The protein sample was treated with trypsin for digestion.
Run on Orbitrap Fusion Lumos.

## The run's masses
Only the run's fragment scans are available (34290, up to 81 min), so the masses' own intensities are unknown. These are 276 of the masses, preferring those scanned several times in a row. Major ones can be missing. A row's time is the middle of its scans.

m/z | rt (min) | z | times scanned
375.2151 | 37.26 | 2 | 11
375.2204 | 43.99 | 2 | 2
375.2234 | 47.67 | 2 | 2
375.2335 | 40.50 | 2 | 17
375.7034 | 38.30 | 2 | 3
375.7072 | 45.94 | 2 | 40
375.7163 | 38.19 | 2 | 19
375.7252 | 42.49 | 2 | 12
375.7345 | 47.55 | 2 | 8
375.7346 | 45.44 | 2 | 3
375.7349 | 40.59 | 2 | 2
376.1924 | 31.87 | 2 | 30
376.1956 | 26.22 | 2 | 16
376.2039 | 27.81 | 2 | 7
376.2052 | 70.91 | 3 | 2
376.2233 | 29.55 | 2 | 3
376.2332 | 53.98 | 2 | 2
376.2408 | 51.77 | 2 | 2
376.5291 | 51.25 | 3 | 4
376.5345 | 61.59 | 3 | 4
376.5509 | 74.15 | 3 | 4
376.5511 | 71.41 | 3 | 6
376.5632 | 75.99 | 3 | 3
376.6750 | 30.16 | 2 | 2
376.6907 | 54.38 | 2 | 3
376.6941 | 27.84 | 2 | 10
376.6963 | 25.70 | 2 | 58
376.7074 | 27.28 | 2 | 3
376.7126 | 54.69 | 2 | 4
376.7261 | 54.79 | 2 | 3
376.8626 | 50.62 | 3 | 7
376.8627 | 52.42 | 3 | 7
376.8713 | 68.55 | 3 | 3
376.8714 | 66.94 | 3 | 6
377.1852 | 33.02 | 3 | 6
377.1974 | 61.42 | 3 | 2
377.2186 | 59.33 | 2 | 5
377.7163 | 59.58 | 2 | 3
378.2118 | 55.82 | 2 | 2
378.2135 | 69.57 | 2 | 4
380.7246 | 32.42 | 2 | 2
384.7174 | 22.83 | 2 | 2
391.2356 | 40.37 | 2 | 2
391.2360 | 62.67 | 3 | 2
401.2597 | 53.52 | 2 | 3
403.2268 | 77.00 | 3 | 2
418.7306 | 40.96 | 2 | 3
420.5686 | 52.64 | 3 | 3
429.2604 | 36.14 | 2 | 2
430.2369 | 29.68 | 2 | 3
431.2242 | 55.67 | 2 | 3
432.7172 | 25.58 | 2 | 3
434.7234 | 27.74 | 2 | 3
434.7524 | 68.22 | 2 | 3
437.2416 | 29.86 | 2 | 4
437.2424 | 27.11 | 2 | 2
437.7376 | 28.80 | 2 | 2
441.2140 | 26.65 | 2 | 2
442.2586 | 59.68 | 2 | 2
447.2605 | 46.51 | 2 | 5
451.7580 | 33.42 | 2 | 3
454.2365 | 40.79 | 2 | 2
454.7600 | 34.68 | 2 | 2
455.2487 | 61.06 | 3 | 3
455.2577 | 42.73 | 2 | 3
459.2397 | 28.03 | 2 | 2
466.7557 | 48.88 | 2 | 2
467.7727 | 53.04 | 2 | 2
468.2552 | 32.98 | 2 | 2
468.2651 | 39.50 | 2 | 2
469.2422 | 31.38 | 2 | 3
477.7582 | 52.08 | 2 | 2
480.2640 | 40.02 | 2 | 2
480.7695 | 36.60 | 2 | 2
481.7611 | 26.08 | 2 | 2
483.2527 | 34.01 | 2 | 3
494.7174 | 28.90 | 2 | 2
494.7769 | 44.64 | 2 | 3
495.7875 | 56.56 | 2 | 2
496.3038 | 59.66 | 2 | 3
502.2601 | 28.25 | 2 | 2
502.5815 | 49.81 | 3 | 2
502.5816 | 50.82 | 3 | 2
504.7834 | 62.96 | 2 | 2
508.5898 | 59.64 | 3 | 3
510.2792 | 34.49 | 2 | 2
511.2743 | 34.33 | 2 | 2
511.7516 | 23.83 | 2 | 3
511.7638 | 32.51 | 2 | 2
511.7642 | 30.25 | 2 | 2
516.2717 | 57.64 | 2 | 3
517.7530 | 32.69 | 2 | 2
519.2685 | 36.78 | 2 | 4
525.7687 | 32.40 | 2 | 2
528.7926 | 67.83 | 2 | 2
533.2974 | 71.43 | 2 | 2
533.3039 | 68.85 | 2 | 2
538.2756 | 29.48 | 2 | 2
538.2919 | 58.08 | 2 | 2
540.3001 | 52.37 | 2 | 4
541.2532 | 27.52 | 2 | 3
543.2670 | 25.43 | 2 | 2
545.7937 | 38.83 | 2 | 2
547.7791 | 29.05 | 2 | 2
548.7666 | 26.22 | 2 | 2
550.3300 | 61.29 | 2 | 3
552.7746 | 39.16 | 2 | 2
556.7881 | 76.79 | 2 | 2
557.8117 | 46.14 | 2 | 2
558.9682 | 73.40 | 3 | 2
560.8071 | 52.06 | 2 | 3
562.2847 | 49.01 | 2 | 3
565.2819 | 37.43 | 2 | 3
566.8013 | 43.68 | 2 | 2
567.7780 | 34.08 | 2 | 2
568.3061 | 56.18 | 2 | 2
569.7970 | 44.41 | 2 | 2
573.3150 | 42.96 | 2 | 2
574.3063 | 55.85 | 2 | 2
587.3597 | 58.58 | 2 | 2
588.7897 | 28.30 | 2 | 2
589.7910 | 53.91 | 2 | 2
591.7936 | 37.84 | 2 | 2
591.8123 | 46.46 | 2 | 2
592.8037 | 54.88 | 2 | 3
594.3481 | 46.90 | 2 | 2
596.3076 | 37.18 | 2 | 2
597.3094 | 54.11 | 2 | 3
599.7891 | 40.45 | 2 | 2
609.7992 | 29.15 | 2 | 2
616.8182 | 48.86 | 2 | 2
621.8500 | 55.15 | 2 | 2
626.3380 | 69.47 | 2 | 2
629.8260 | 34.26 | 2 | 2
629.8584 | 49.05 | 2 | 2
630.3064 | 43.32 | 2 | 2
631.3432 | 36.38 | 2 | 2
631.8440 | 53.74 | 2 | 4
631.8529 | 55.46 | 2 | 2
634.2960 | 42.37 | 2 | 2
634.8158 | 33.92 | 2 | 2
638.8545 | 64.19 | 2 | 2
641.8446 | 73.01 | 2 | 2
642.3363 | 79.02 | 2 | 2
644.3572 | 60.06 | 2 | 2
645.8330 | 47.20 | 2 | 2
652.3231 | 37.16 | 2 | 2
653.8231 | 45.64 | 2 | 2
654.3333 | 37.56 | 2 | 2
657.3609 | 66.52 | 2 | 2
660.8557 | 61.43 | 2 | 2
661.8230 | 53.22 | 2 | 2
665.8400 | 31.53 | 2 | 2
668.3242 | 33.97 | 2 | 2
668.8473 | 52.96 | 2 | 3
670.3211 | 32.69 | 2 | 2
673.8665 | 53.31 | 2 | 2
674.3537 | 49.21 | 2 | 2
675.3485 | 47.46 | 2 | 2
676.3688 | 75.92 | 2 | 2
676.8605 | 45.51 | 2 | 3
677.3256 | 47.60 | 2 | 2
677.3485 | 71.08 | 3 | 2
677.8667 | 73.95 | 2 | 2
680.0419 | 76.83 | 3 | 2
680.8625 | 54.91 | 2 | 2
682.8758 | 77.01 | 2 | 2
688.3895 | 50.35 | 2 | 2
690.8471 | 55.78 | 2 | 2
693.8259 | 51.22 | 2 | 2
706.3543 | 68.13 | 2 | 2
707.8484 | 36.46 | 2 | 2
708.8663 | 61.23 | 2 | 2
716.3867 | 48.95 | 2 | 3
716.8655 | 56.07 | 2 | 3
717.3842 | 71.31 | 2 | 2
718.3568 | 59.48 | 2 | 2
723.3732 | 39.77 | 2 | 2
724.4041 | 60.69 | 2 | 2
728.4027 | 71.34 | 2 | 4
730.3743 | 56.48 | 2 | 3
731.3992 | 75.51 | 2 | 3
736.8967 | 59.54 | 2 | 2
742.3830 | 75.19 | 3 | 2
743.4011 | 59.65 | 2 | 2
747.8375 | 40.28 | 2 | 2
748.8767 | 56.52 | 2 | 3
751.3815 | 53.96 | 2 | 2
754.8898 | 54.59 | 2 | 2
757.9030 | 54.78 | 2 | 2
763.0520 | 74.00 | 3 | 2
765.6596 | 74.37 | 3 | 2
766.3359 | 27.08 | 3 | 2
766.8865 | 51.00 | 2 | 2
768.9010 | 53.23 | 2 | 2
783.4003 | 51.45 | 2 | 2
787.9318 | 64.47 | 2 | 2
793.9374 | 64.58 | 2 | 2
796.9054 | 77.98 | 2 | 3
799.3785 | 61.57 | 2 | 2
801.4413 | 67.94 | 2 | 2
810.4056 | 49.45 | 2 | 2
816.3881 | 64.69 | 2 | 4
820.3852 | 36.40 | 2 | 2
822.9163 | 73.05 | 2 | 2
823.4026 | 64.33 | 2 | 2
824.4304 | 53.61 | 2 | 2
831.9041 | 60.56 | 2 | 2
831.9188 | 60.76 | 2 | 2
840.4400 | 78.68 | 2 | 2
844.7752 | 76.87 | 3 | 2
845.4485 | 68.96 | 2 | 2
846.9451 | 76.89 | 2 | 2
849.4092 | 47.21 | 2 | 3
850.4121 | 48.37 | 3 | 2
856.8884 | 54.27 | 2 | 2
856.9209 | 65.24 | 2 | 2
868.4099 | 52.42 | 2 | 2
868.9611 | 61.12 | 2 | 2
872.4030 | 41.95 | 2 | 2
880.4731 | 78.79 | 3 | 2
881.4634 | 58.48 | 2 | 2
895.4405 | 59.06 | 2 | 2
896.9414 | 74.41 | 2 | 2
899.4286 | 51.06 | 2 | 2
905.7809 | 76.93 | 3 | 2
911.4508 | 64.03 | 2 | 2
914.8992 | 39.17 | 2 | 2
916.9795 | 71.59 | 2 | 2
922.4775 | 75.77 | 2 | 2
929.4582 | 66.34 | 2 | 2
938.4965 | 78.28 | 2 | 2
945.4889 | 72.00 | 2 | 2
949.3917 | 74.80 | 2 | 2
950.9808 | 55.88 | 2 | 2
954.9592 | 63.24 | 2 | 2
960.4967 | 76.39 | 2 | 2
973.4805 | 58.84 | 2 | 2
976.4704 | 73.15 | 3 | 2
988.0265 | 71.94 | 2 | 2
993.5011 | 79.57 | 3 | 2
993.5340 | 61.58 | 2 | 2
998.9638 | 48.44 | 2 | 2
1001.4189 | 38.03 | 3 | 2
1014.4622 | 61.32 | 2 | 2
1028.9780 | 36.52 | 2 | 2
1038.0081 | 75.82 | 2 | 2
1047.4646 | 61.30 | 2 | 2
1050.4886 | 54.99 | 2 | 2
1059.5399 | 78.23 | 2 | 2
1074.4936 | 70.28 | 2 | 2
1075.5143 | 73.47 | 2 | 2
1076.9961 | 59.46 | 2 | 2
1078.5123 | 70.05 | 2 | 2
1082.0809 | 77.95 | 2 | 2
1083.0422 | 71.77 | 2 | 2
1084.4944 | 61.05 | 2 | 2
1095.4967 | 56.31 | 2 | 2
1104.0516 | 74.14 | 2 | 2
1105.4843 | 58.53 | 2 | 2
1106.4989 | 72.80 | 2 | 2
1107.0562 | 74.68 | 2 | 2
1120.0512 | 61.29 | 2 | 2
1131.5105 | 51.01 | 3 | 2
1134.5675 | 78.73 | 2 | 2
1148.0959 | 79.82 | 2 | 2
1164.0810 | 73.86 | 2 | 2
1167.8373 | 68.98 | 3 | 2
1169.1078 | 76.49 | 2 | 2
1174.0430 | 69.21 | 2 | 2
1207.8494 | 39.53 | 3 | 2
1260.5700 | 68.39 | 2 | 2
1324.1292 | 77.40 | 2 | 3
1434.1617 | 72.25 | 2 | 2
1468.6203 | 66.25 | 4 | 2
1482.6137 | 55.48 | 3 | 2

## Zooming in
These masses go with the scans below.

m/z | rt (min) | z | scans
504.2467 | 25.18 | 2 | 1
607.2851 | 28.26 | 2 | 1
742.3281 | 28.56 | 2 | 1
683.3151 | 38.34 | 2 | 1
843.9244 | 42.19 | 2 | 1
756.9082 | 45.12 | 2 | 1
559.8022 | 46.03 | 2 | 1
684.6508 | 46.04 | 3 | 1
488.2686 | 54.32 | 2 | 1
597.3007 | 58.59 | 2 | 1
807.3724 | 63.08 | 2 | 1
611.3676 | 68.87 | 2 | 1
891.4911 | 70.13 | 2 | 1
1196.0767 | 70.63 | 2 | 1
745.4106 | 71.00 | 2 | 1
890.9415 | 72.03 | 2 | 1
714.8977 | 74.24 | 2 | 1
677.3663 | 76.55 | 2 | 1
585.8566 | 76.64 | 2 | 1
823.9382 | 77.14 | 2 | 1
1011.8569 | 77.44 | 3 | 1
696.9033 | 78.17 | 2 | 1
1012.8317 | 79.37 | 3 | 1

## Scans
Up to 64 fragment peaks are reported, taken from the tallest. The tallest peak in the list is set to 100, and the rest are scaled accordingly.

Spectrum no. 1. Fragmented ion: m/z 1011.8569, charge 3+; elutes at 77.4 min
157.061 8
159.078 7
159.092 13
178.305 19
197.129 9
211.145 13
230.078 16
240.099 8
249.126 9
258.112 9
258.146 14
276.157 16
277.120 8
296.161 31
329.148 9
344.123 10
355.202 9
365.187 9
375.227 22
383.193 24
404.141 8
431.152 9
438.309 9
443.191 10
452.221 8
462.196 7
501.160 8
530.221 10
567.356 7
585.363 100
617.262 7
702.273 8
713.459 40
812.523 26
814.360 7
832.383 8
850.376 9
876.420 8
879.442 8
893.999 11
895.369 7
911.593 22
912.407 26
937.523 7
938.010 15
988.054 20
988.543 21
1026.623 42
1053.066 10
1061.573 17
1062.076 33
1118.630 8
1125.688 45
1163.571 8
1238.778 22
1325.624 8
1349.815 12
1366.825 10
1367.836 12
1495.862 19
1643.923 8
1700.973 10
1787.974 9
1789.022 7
Peak annotations: 258.146 y2-H2O, 276.157 y2, 296.161 b3-NH3, 329.148 DNV internal, 344.123 NDN internal, 375.227 y3, 383.193 b4-NH3, 404.141 SSND internal, 431.152 SNDN internal, 438.309 VKPI internal, 443.191 NDNV internal, 567.356 y5-H2O, 585.363 y5, 713.459 y6, 812.523 y7, 911.593 y8, 912.407 b9-NH3, 1053.066 y19++
Best match: QIASSNDNVFTAPGFDELESVVKPIVEK (90%)

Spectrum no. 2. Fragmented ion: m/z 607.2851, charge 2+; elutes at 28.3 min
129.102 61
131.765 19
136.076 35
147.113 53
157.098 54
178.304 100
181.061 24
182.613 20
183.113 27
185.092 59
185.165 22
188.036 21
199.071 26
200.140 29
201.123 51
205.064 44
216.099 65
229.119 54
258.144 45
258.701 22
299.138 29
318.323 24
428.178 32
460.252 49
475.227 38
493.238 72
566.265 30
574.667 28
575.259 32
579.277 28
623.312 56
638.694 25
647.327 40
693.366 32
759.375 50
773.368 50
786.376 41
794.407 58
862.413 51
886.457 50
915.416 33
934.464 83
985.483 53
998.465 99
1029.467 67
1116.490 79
Peak annotations: 129.102 y1-H2O, 136.076 imm(Y), 147.113 y1, 157.098 a2, 185.092 b2, 258.144 y2-NH3, 299.138 b3, 428.178 b4, 460.252 y4, 623.312 y5, 786.376 y6, 915.416 y7, 1029.467 y8, 1116.490 y9
Best match: PSNEYYANQK (99%)

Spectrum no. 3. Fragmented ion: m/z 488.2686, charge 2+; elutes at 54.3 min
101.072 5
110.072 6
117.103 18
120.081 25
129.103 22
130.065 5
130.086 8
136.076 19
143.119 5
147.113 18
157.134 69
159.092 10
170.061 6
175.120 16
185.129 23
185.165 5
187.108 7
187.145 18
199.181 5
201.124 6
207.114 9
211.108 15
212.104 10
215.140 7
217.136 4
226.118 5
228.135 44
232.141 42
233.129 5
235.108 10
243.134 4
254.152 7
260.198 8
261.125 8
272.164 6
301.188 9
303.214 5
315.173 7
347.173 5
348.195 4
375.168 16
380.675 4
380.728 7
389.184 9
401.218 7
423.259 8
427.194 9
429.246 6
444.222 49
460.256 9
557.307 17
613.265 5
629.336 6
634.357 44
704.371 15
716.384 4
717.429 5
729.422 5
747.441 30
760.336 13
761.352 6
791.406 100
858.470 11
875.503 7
Peak annotations: 120.081 imm(F), 157.134 a2, 175.120 y1, 185.129 b2, 201.124 IS internal, 207.114 SF-CO internal, 232.141 y2, 235.108 SF internal, 254.152 b3-H2O, 272.164 b3, 347.173 y3, 348.195 ISF internal, 401.218 b4-H2O, 427.194 y4-NH3, 444.222 y4, 557.307 y5, 704.371 y6, 791.406 y7
Best match: AISFIPDGR (99%)

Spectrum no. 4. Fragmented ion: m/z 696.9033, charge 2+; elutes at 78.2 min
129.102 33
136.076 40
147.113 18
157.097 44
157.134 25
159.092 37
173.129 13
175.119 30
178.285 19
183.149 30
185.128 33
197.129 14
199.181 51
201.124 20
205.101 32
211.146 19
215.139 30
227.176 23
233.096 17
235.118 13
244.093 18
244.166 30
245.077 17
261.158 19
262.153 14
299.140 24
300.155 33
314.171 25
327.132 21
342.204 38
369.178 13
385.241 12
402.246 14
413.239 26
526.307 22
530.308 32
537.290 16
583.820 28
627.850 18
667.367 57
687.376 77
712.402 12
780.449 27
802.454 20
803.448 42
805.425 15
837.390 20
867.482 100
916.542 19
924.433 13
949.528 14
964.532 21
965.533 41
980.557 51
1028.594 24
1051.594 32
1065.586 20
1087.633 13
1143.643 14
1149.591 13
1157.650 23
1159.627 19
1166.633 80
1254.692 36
Peak annotations: 175.119 y1, 199.181 a2, 227.176 b2, 300.155 LDA internal, 342.204 b3, 402.246 y3, 413.239 b4, 526.307 y9++, 530.308 y4, 583.820 y10++, 667.367 y5, 780.449 y6, 867.482 y7, 980.557 y8, 1051.594 y9, 1087.633 b10-NH3, 1149.591 y10-NH3, 1166.633 y10
Best match: LLDALSLHQLNR (99%)

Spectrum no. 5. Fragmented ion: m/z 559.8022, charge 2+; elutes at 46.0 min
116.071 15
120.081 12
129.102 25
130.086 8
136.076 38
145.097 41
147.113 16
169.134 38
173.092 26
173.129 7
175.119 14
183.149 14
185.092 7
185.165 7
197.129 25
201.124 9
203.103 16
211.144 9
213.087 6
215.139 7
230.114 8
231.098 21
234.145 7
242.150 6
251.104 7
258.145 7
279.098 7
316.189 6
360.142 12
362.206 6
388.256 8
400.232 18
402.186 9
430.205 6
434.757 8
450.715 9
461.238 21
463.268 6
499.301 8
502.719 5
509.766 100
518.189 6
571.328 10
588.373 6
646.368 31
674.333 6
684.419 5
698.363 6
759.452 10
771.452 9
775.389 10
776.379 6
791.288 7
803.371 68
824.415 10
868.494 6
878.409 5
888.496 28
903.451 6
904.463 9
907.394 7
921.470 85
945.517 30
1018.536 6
Peak annotations: 129.102 y1-H2O, 130.086 y1-NH3, 145.097 a2, 147.113 y1, 173.092 b2, 230.114 b3, 258.145 y2-NH3, 388.256 y3, 588.373 y5, 888.496 y8, 945.517 y9
Best match: TAGGGWTVIQK via the M+1 peak (45%); or TAGGGWTVLQK via the M+1 peak (45%)
I/L variants: identical fragment masses.

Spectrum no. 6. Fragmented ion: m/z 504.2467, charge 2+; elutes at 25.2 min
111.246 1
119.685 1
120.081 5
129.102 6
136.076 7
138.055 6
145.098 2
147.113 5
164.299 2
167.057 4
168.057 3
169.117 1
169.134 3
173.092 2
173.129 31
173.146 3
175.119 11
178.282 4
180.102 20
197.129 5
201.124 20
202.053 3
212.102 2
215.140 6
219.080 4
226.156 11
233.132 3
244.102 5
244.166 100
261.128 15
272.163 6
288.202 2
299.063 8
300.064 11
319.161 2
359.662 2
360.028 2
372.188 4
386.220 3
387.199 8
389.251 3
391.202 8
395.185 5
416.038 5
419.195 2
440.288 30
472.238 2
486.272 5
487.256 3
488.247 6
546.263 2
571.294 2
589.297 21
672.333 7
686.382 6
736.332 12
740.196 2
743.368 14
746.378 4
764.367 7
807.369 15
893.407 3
Peak annotations: 173.129 a2, 175.119 y1, 201.124 b2, 219.080 AM[Oxidation] internal, 244.166 a3, 272.163 b3, 359.662 y6-H2O++, 387.199 y3, 391.202 a4, 395.185 y7-H2O++, 419.195 b4, 488.247 y4, 589.297 y5, 672.333 y6-CH4SO, 736.332 y6, 743.368 y7-CH4SO, 807.369 y7
Best match: SLAM[Oxidation]TTPDR (99%)

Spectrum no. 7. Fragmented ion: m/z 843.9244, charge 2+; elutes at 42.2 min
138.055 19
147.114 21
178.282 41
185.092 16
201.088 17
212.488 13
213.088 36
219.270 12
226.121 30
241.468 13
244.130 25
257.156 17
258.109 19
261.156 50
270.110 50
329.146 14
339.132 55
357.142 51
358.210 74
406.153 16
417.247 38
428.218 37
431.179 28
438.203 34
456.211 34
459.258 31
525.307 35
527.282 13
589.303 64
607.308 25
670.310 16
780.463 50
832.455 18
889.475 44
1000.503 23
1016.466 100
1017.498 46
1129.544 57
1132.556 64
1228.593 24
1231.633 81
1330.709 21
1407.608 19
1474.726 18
Peak annotations: 147.114 y1, 185.092 a2, 213.088 b2, 244.130 y2-NH3, 261.156 y2, 270.110 b3, 329.146 a4, 339.132 b4-H2O, 357.142 b4, 417.247 y4, 428.218 a5, 438.203 b5-H2O, 456.211 b5, 607.308 y12-H2O++, 670.310 b7, 832.455 y8, 889.475 y9, 1000.503 y10-NH3, 1132.556 y11, 1231.633 y12, 1330.709 y13
Best match: PDGSVVDQGSTNLGVNK (99%)

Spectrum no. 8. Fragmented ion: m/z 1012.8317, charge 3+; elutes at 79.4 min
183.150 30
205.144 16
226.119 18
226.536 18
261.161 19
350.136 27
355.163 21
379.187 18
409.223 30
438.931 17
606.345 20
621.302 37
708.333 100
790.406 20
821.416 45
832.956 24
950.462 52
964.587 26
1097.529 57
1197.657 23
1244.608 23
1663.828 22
Peak annotations: 350.136 b3, 409.223 y3, 621.302 y5, 708.333 y6, 790.406 b7, 821.416 y7, 950.462 y8, 1097.529 y9, 1244.608 y10
Best match: AYDILDVIYPIVDDGEFFEISPDYAR via the M+1 peak (90%)

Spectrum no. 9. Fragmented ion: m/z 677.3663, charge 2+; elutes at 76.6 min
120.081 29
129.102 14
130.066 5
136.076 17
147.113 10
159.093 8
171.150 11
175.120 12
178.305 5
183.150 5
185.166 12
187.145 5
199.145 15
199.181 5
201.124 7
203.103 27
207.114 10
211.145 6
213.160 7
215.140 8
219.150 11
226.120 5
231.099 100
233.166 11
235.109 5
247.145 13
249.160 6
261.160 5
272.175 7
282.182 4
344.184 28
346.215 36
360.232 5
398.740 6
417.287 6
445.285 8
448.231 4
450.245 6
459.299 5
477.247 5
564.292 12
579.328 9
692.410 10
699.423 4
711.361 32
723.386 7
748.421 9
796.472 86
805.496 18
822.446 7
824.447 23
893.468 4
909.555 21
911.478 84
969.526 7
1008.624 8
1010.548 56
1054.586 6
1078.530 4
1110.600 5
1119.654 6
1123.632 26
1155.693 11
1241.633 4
Peak annotations: 120.081 imm(F), 175.120 y1, 185.166 IV-CO internal, 201.124 SL internal, 203.103 a2, 213.160 IV internal, 231.099 b2, 233.166 LF-CO internal, 261.160 LF internal, 344.184 b3, 450.245 y4, 564.292 y5, 711.361 y6, 824.447 y7, 893.468 y8-H2O, 911.478 y8, 1010.548 y9, 1123.632 y10
Best match: TEIVSLFNAFGR (99%)

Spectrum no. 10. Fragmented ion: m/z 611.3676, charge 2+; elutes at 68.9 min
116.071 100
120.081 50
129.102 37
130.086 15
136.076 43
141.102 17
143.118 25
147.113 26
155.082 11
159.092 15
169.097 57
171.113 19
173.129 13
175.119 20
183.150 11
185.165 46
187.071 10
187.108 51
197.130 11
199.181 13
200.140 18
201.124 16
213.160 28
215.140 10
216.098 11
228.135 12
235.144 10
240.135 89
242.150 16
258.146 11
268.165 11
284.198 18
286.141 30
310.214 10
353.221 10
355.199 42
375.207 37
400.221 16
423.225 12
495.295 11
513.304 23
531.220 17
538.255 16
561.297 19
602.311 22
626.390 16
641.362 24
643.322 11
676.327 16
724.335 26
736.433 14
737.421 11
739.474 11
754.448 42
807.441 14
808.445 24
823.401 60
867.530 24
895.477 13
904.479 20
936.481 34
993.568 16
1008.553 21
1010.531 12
Peak annotations: 116.071 y1, 169.097 y2-H2O, 187.108 y2, 240.135 y3-H2O, 242.150 b2, 258.146 y3, 353.221 IPAA internal, 355.199 y4, 400.221 b4, 495.295 b5-H2O, 513.304 b5, 641.362 b6, 736.433 b7-H2O, 737.421 b7-NH3, 754.448 b7, 867.530 b8
Best match: LQTGLQLIPAAP (99%)

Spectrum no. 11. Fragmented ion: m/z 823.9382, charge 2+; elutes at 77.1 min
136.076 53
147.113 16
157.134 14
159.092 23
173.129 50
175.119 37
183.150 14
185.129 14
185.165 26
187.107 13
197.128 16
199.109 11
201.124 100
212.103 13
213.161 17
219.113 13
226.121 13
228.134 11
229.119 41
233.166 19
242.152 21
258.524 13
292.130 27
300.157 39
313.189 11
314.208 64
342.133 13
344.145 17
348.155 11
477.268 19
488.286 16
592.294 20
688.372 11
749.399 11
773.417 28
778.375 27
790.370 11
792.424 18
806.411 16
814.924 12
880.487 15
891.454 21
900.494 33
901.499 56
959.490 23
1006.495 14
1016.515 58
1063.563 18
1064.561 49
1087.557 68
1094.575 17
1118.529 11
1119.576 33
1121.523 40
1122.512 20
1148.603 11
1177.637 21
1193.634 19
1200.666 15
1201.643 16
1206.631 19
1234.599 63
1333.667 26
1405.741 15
Peak annotations: 159.092 imm(W), 175.119 y1, 201.124 a2, 229.119 b2, 242.152 IAG internal, 300.157 b3, 348.155 EAF internal, 488.286 y4, 688.372 b7, 773.417 y7, 814.924 parent-H2O++, 959.490 y8, 1016.515 y9, 1087.557 y10
Best match: VEAFIAGWGLDEALR (99%)

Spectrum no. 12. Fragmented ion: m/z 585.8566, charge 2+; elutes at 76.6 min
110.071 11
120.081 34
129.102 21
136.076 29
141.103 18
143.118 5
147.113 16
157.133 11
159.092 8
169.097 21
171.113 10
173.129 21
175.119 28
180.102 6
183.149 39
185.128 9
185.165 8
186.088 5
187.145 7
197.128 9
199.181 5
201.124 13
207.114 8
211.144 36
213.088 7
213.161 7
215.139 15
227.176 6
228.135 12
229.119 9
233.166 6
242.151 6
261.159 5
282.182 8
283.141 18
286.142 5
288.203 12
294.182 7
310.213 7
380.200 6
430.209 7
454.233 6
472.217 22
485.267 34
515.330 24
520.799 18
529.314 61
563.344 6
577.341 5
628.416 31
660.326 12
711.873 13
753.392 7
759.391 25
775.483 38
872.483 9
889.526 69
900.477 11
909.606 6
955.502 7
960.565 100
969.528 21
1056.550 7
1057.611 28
Peak annotations: 120.081 imm(F), 141.103 PA-CO internal, 169.097 PA internal, 175.119 y1, 183.149 a2, 186.088 AN internal, 199.181 LL-CO internal, 211.144 b2, 227.176 LL internal, 228.135 IN internal, 233.166 FI-CO internal, 261.159 FI internal, 282.182 b3, 283.141 PAN internal, 288.203 y2, 430.209 PANF internal, 515.330 y4, 520.799 y9-NH3++, 529.314 y9++, 577.341 parent-NH3++, 628.416 y5, 753.392 b7-NH3, 775.483 y6, 889.526 y7, 960.565 y8, 1057.611 y9
Best match: LPANFINLLR (99%)

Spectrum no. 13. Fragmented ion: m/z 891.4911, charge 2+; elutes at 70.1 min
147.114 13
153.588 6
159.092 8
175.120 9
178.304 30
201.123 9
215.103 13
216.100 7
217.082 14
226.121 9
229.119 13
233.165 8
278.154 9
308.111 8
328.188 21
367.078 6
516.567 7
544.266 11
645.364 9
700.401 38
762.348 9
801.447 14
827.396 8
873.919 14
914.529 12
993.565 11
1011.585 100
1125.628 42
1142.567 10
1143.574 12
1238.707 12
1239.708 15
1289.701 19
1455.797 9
Peak annotations: 175.120 y1, 201.123 a2, 215.103 DV internal, 217.082 SE internal, 229.119 b2, 328.188 b3, 544.266 b5, 700.401 y6, 801.447 y7, 914.529 y8, 993.565 y9-H2O, 1011.585 y9, 1125.628 y10, 1238.707 y11, 1239.708 y11 isotope
Best match: LDVSELNPLTPEVISR (99%)

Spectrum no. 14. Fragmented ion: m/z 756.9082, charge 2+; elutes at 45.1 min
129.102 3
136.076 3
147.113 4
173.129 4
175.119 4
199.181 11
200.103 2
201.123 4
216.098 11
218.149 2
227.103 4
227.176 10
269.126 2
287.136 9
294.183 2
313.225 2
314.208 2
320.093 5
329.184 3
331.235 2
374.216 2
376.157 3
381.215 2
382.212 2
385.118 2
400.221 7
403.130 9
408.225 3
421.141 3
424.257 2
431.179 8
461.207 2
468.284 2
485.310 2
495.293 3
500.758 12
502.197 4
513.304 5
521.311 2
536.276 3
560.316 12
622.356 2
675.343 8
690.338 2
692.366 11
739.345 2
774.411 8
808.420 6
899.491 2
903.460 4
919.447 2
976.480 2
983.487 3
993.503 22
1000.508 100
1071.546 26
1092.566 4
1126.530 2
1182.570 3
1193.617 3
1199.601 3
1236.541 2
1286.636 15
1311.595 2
Peak annotations: 173.129 LS-CO internal, 175.119 y1, 199.181 a2, 200.103 QA internal, 201.123 LS internal, 216.098 SQ internal, 227.103 PE internal, 227.176 b2, 269.126 SQA-H2O internal, 287.136 SQA internal, 314.208 b3, 329.184 LSQ internal, 400.221 LSQA internal, 424.257 b4-H2O, 485.310 a5, 495.293 b5-H2O, 500.758 y9++, 513.304 b5, 536.276 y10++, 560.316 y5, 675.343 y6, 774.411 y7, 903.460 y8, 983.487 y9-NH3, 1000.508 y9, 1071.546 y10, 1182.570 y11-NH3, 1199.601 y11, 1286.636 y12
Best match: LLSQAPEVDTVANR (99%)

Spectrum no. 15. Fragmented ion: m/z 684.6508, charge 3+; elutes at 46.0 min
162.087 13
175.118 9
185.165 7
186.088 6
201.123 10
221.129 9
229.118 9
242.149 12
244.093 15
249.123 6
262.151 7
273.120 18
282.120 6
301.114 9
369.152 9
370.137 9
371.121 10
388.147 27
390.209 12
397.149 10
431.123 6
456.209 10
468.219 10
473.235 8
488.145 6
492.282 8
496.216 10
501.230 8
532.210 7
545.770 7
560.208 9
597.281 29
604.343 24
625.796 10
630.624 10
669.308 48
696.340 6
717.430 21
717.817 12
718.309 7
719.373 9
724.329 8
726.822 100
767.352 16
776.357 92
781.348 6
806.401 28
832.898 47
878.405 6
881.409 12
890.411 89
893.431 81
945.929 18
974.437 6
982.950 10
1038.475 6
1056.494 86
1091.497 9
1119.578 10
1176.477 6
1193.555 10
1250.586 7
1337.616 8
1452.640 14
Peak annotations: none made
Best match: no reliable match

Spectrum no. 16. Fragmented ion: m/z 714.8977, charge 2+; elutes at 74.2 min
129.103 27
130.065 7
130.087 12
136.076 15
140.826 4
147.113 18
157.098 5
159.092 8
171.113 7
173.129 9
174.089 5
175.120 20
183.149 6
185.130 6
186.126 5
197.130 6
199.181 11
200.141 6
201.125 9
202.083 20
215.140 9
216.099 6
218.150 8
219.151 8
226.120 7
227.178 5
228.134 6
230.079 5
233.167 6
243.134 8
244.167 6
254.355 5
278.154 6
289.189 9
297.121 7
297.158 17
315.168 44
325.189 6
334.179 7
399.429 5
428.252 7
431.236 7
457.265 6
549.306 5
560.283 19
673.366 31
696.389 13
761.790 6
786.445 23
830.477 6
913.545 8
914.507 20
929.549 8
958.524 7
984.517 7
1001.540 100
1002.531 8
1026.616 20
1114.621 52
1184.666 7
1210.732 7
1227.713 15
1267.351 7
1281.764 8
Peak annotations: 173.129 SL-CO internal, 174.089 a2, 175.120 y1, 199.181 LL-CO internal, 201.125 SL internal, 202.083 b2, 215.140 LE-CO internal, 216.099 SQ internal, 227.178 LL internal, 243.134 LE internal, 297.158 b3-H2O, 315.168 b3, 428.252 b4, 431.236 y4, 549.306 y10-NH3++, 560.283 y5, 673.366 y6, 786.445 y7, 914.507 y8, 984.517 y9-NH3, 1001.540 y9, 1114.621 y10, 1227.713 y11
Best match: NSLLSQILEQGAR (99%)

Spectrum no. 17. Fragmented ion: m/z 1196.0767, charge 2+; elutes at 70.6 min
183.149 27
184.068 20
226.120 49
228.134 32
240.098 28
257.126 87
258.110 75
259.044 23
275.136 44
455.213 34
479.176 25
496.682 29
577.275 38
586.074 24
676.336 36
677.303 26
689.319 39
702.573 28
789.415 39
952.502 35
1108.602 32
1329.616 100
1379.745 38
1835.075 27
Peak annotations: 257.126 y2-H2O, 258.110 y2-NH3, 275.136 y2, 455.213 EPID internal, 479.176 DEYA internal, 577.275 b5, 676.336 b6, 689.319 PIDEYA internal, 789.415 b7, 952.502 b8, 1329.616 b11
Best match: SRGFEVLYM[Oxidation]TEPIDEYAVQQ (90%)

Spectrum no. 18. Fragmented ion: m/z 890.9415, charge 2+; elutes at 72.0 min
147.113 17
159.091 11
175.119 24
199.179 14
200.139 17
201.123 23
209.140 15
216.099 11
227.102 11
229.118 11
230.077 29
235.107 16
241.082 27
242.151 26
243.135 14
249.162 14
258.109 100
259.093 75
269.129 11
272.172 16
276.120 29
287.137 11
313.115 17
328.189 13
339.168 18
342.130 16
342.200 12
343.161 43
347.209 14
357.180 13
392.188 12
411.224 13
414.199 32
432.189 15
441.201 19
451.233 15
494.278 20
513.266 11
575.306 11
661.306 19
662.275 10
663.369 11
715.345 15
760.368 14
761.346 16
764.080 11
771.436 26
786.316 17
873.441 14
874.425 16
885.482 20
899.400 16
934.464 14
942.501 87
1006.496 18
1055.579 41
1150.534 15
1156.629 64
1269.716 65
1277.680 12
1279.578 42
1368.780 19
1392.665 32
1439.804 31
Peak annotations: 200.139 b2, 258.109 y2-H2O, 259.093 y2-NH3, 276.120 y2, 342.130 PED internal, 347.209 b3, 494.278 b4, 760.368 y6, 934.464 b8, 1150.534 b10, 1279.578 b11, 1392.665 b12
Best match: AKFFPEDVSEELIQE (99%)

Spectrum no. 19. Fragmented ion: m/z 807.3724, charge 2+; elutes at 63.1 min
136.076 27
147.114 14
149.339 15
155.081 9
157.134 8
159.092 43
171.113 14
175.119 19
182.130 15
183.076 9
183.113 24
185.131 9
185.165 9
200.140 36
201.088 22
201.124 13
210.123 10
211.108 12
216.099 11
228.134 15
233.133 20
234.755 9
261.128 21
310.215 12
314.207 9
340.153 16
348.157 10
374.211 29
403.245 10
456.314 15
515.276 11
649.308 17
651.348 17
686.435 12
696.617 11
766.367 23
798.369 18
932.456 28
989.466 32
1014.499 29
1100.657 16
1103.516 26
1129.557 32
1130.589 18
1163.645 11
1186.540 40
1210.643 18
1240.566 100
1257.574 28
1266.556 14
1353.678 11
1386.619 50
Peak annotations: 136.076 imm(Y), 159.092 imm(W), 175.119 y1, 183.076 b2-H2O, 201.088 b2, 348.157 b3, 649.308 y6, 798.369 parent-H2O++, 932.456 y8, 989.466 y9, 1103.516 y10, 1266.556 y11
Best match: EAFYNGPWGTMNAR (95%)
Apparently also in the isolation window: QVEAGDTFDFESLR, charge 2, m/z 807.38; its peaks: 228.134 b2, 651.348 y5, 1014.499 y8, 1186.540 y10, 1257.574 y11, 1386.619 y12

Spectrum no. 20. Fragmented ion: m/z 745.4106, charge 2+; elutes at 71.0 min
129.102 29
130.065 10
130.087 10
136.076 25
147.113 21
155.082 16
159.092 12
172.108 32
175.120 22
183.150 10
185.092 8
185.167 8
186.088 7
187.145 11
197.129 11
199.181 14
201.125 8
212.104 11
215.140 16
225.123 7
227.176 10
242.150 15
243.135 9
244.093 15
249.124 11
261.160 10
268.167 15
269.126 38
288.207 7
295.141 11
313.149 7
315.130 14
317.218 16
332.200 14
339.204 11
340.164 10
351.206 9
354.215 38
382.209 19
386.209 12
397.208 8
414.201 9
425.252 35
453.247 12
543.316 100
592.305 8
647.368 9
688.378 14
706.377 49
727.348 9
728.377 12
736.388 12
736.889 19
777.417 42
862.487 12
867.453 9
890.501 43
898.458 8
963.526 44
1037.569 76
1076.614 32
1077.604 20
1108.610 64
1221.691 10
Peak annotations: 129.102 y1-H2O, 130.087 y1-NH3, 136.076 imm(Y), 147.113 y1, 155.082 GP internal, 212.104 b3, 242.150 GLA internal, 261.160 FI internal, 268.167 PGL internal, 269.126 b4, 317.218 y3, 332.200 LAF internal, 339.204 PGLA internal, 354.215 a5, 382.209 b5, 397.208 PEGI internal, 425.252 a6, 453.247 b6, 543.316 y5, 706.377 y6, 736.889 parent-NH3++, 777.417 y7, 890.501 y8, 1037.569 y9, 1108.610 y10, 1221.691 y11
Best match: GGPGLAFIAYPEGIK (99%)

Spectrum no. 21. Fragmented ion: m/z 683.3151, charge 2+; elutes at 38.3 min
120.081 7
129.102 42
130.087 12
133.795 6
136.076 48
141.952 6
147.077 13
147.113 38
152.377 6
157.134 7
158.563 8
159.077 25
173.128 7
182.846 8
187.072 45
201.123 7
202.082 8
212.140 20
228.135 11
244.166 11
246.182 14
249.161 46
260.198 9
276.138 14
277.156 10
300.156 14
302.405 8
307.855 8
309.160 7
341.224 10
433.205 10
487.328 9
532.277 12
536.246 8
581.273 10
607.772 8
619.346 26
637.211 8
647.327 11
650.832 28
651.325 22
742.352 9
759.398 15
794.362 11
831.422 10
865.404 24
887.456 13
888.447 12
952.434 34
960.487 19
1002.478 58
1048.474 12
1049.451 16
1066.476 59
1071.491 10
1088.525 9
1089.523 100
Peak annotations: 129.102 y1-H2O, 130.087 y1-NH3, 147.113 y1, 159.077 a2, 187.072 b2, 260.198 y2, 300.156 b3, 433.205 y7++, 581.273 y10-H2O++, 647.327 y5, 794.362 y6, 865.404 y7, 952.434 y8, 1002.478 y9-CH4SO, 1048.474 y9-H2O, 1049.451 y9-NH3, 1066.476 y9
Best match: DALNSAM[Oxidation]EEEIK (99%)

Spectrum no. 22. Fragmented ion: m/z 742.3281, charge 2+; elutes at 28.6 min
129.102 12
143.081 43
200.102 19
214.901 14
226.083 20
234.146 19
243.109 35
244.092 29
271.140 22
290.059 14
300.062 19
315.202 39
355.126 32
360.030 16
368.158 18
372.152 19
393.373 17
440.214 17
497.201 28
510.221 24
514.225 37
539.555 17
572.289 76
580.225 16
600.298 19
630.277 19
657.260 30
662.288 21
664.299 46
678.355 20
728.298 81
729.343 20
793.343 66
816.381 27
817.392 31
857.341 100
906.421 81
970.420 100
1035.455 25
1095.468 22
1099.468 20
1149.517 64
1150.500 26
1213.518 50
Peak annotations: 129.102 y1-H2O, 143.081 b2, 200.102 AQ internal, 226.083 NE-H2O internal, 234.146 y2, 243.109 QN internal, 244.092 NE internal, 271.140 b3, 368.158 b4-NH3, 372.152 QNE internal, 497.201 b5-NH3, 510.221 y4, 514.225 b5, 657.260 y5, 662.288 y11-H2O++, 664.299 y6-CH4SO, 728.298 y6, 793.343 y7-CH4SO, 857.341 y7, 906.421 y8-CH4SO, 970.420 y8, 1099.468 y9, 1149.517 y10-CH4SO, 1213.518 y10
Best match: AAQNELEAM[Oxidation]M[Oxidation]ESK (99%)

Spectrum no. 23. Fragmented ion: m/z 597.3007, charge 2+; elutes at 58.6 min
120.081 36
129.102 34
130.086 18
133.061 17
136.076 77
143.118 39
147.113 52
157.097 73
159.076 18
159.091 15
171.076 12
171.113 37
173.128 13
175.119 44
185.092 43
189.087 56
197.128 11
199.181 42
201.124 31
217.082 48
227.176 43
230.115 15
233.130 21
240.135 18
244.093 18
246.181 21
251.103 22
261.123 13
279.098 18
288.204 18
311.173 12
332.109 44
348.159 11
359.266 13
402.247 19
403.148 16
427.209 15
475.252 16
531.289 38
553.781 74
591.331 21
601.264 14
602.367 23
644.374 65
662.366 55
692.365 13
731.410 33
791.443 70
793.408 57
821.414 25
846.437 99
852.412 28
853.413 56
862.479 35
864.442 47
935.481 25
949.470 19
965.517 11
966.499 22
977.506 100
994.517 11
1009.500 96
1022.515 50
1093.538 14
Peak annotations: 120.081 imm(F), 175.119 y1, 189.087 a2, 217.082 b2, 288.204 y2, 332.109 b3, 402.247 y3, 403.148 b4, 531.289 y4, 553.781 y9++, 644.374 y5, 791.443 y6, 862.479 y7, 977.506 y8
Best match: SEDAFIENLR (90%)

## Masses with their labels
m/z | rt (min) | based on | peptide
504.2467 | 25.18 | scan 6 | SLAM[Oxidation]TTPDR
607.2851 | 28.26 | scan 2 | PSNEYYANQK
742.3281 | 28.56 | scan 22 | AAQNELEAM[Oxidation]M[Oxidation]ESK
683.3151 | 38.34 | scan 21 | DALNSAM[Oxidation]EEEIK
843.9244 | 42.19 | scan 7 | PDGSVVDQGSTNLGVNK
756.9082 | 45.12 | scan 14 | LLSQAPEVDTVANR
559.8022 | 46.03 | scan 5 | TAGGGWTVIQK via the M+1 peak (I or L uncertain)
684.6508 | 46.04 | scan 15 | unassigned
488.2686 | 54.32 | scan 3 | AISFIPDGR
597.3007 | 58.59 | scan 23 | SEDAFIENLR
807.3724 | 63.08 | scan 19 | EAFYNGPWGTMNAR
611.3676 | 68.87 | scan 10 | LQTGLQLIPAAP
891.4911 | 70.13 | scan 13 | LDVSELNPLTPEVISR
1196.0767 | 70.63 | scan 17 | SRGFEVLYM[Oxidation]TEPIDEYAVQQ
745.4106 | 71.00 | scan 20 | GGPGLAFIAYPEGIK
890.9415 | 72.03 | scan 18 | AKFFPEDVSEELIQE
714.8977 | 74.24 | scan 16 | NSLLSQILEQGAR
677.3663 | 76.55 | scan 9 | TEIVSLFNAFGR
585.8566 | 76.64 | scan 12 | LPANFINLLR
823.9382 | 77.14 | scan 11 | VEAFIAGWGLDEALR
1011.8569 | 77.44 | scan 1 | QIASSNDNVFTAPGFDELESVVKPIVEK
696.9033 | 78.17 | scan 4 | LLDALSLHQLNR
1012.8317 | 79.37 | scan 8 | AYDILDVIYPIVDDGEFFEISPDYAR via the M+1 peak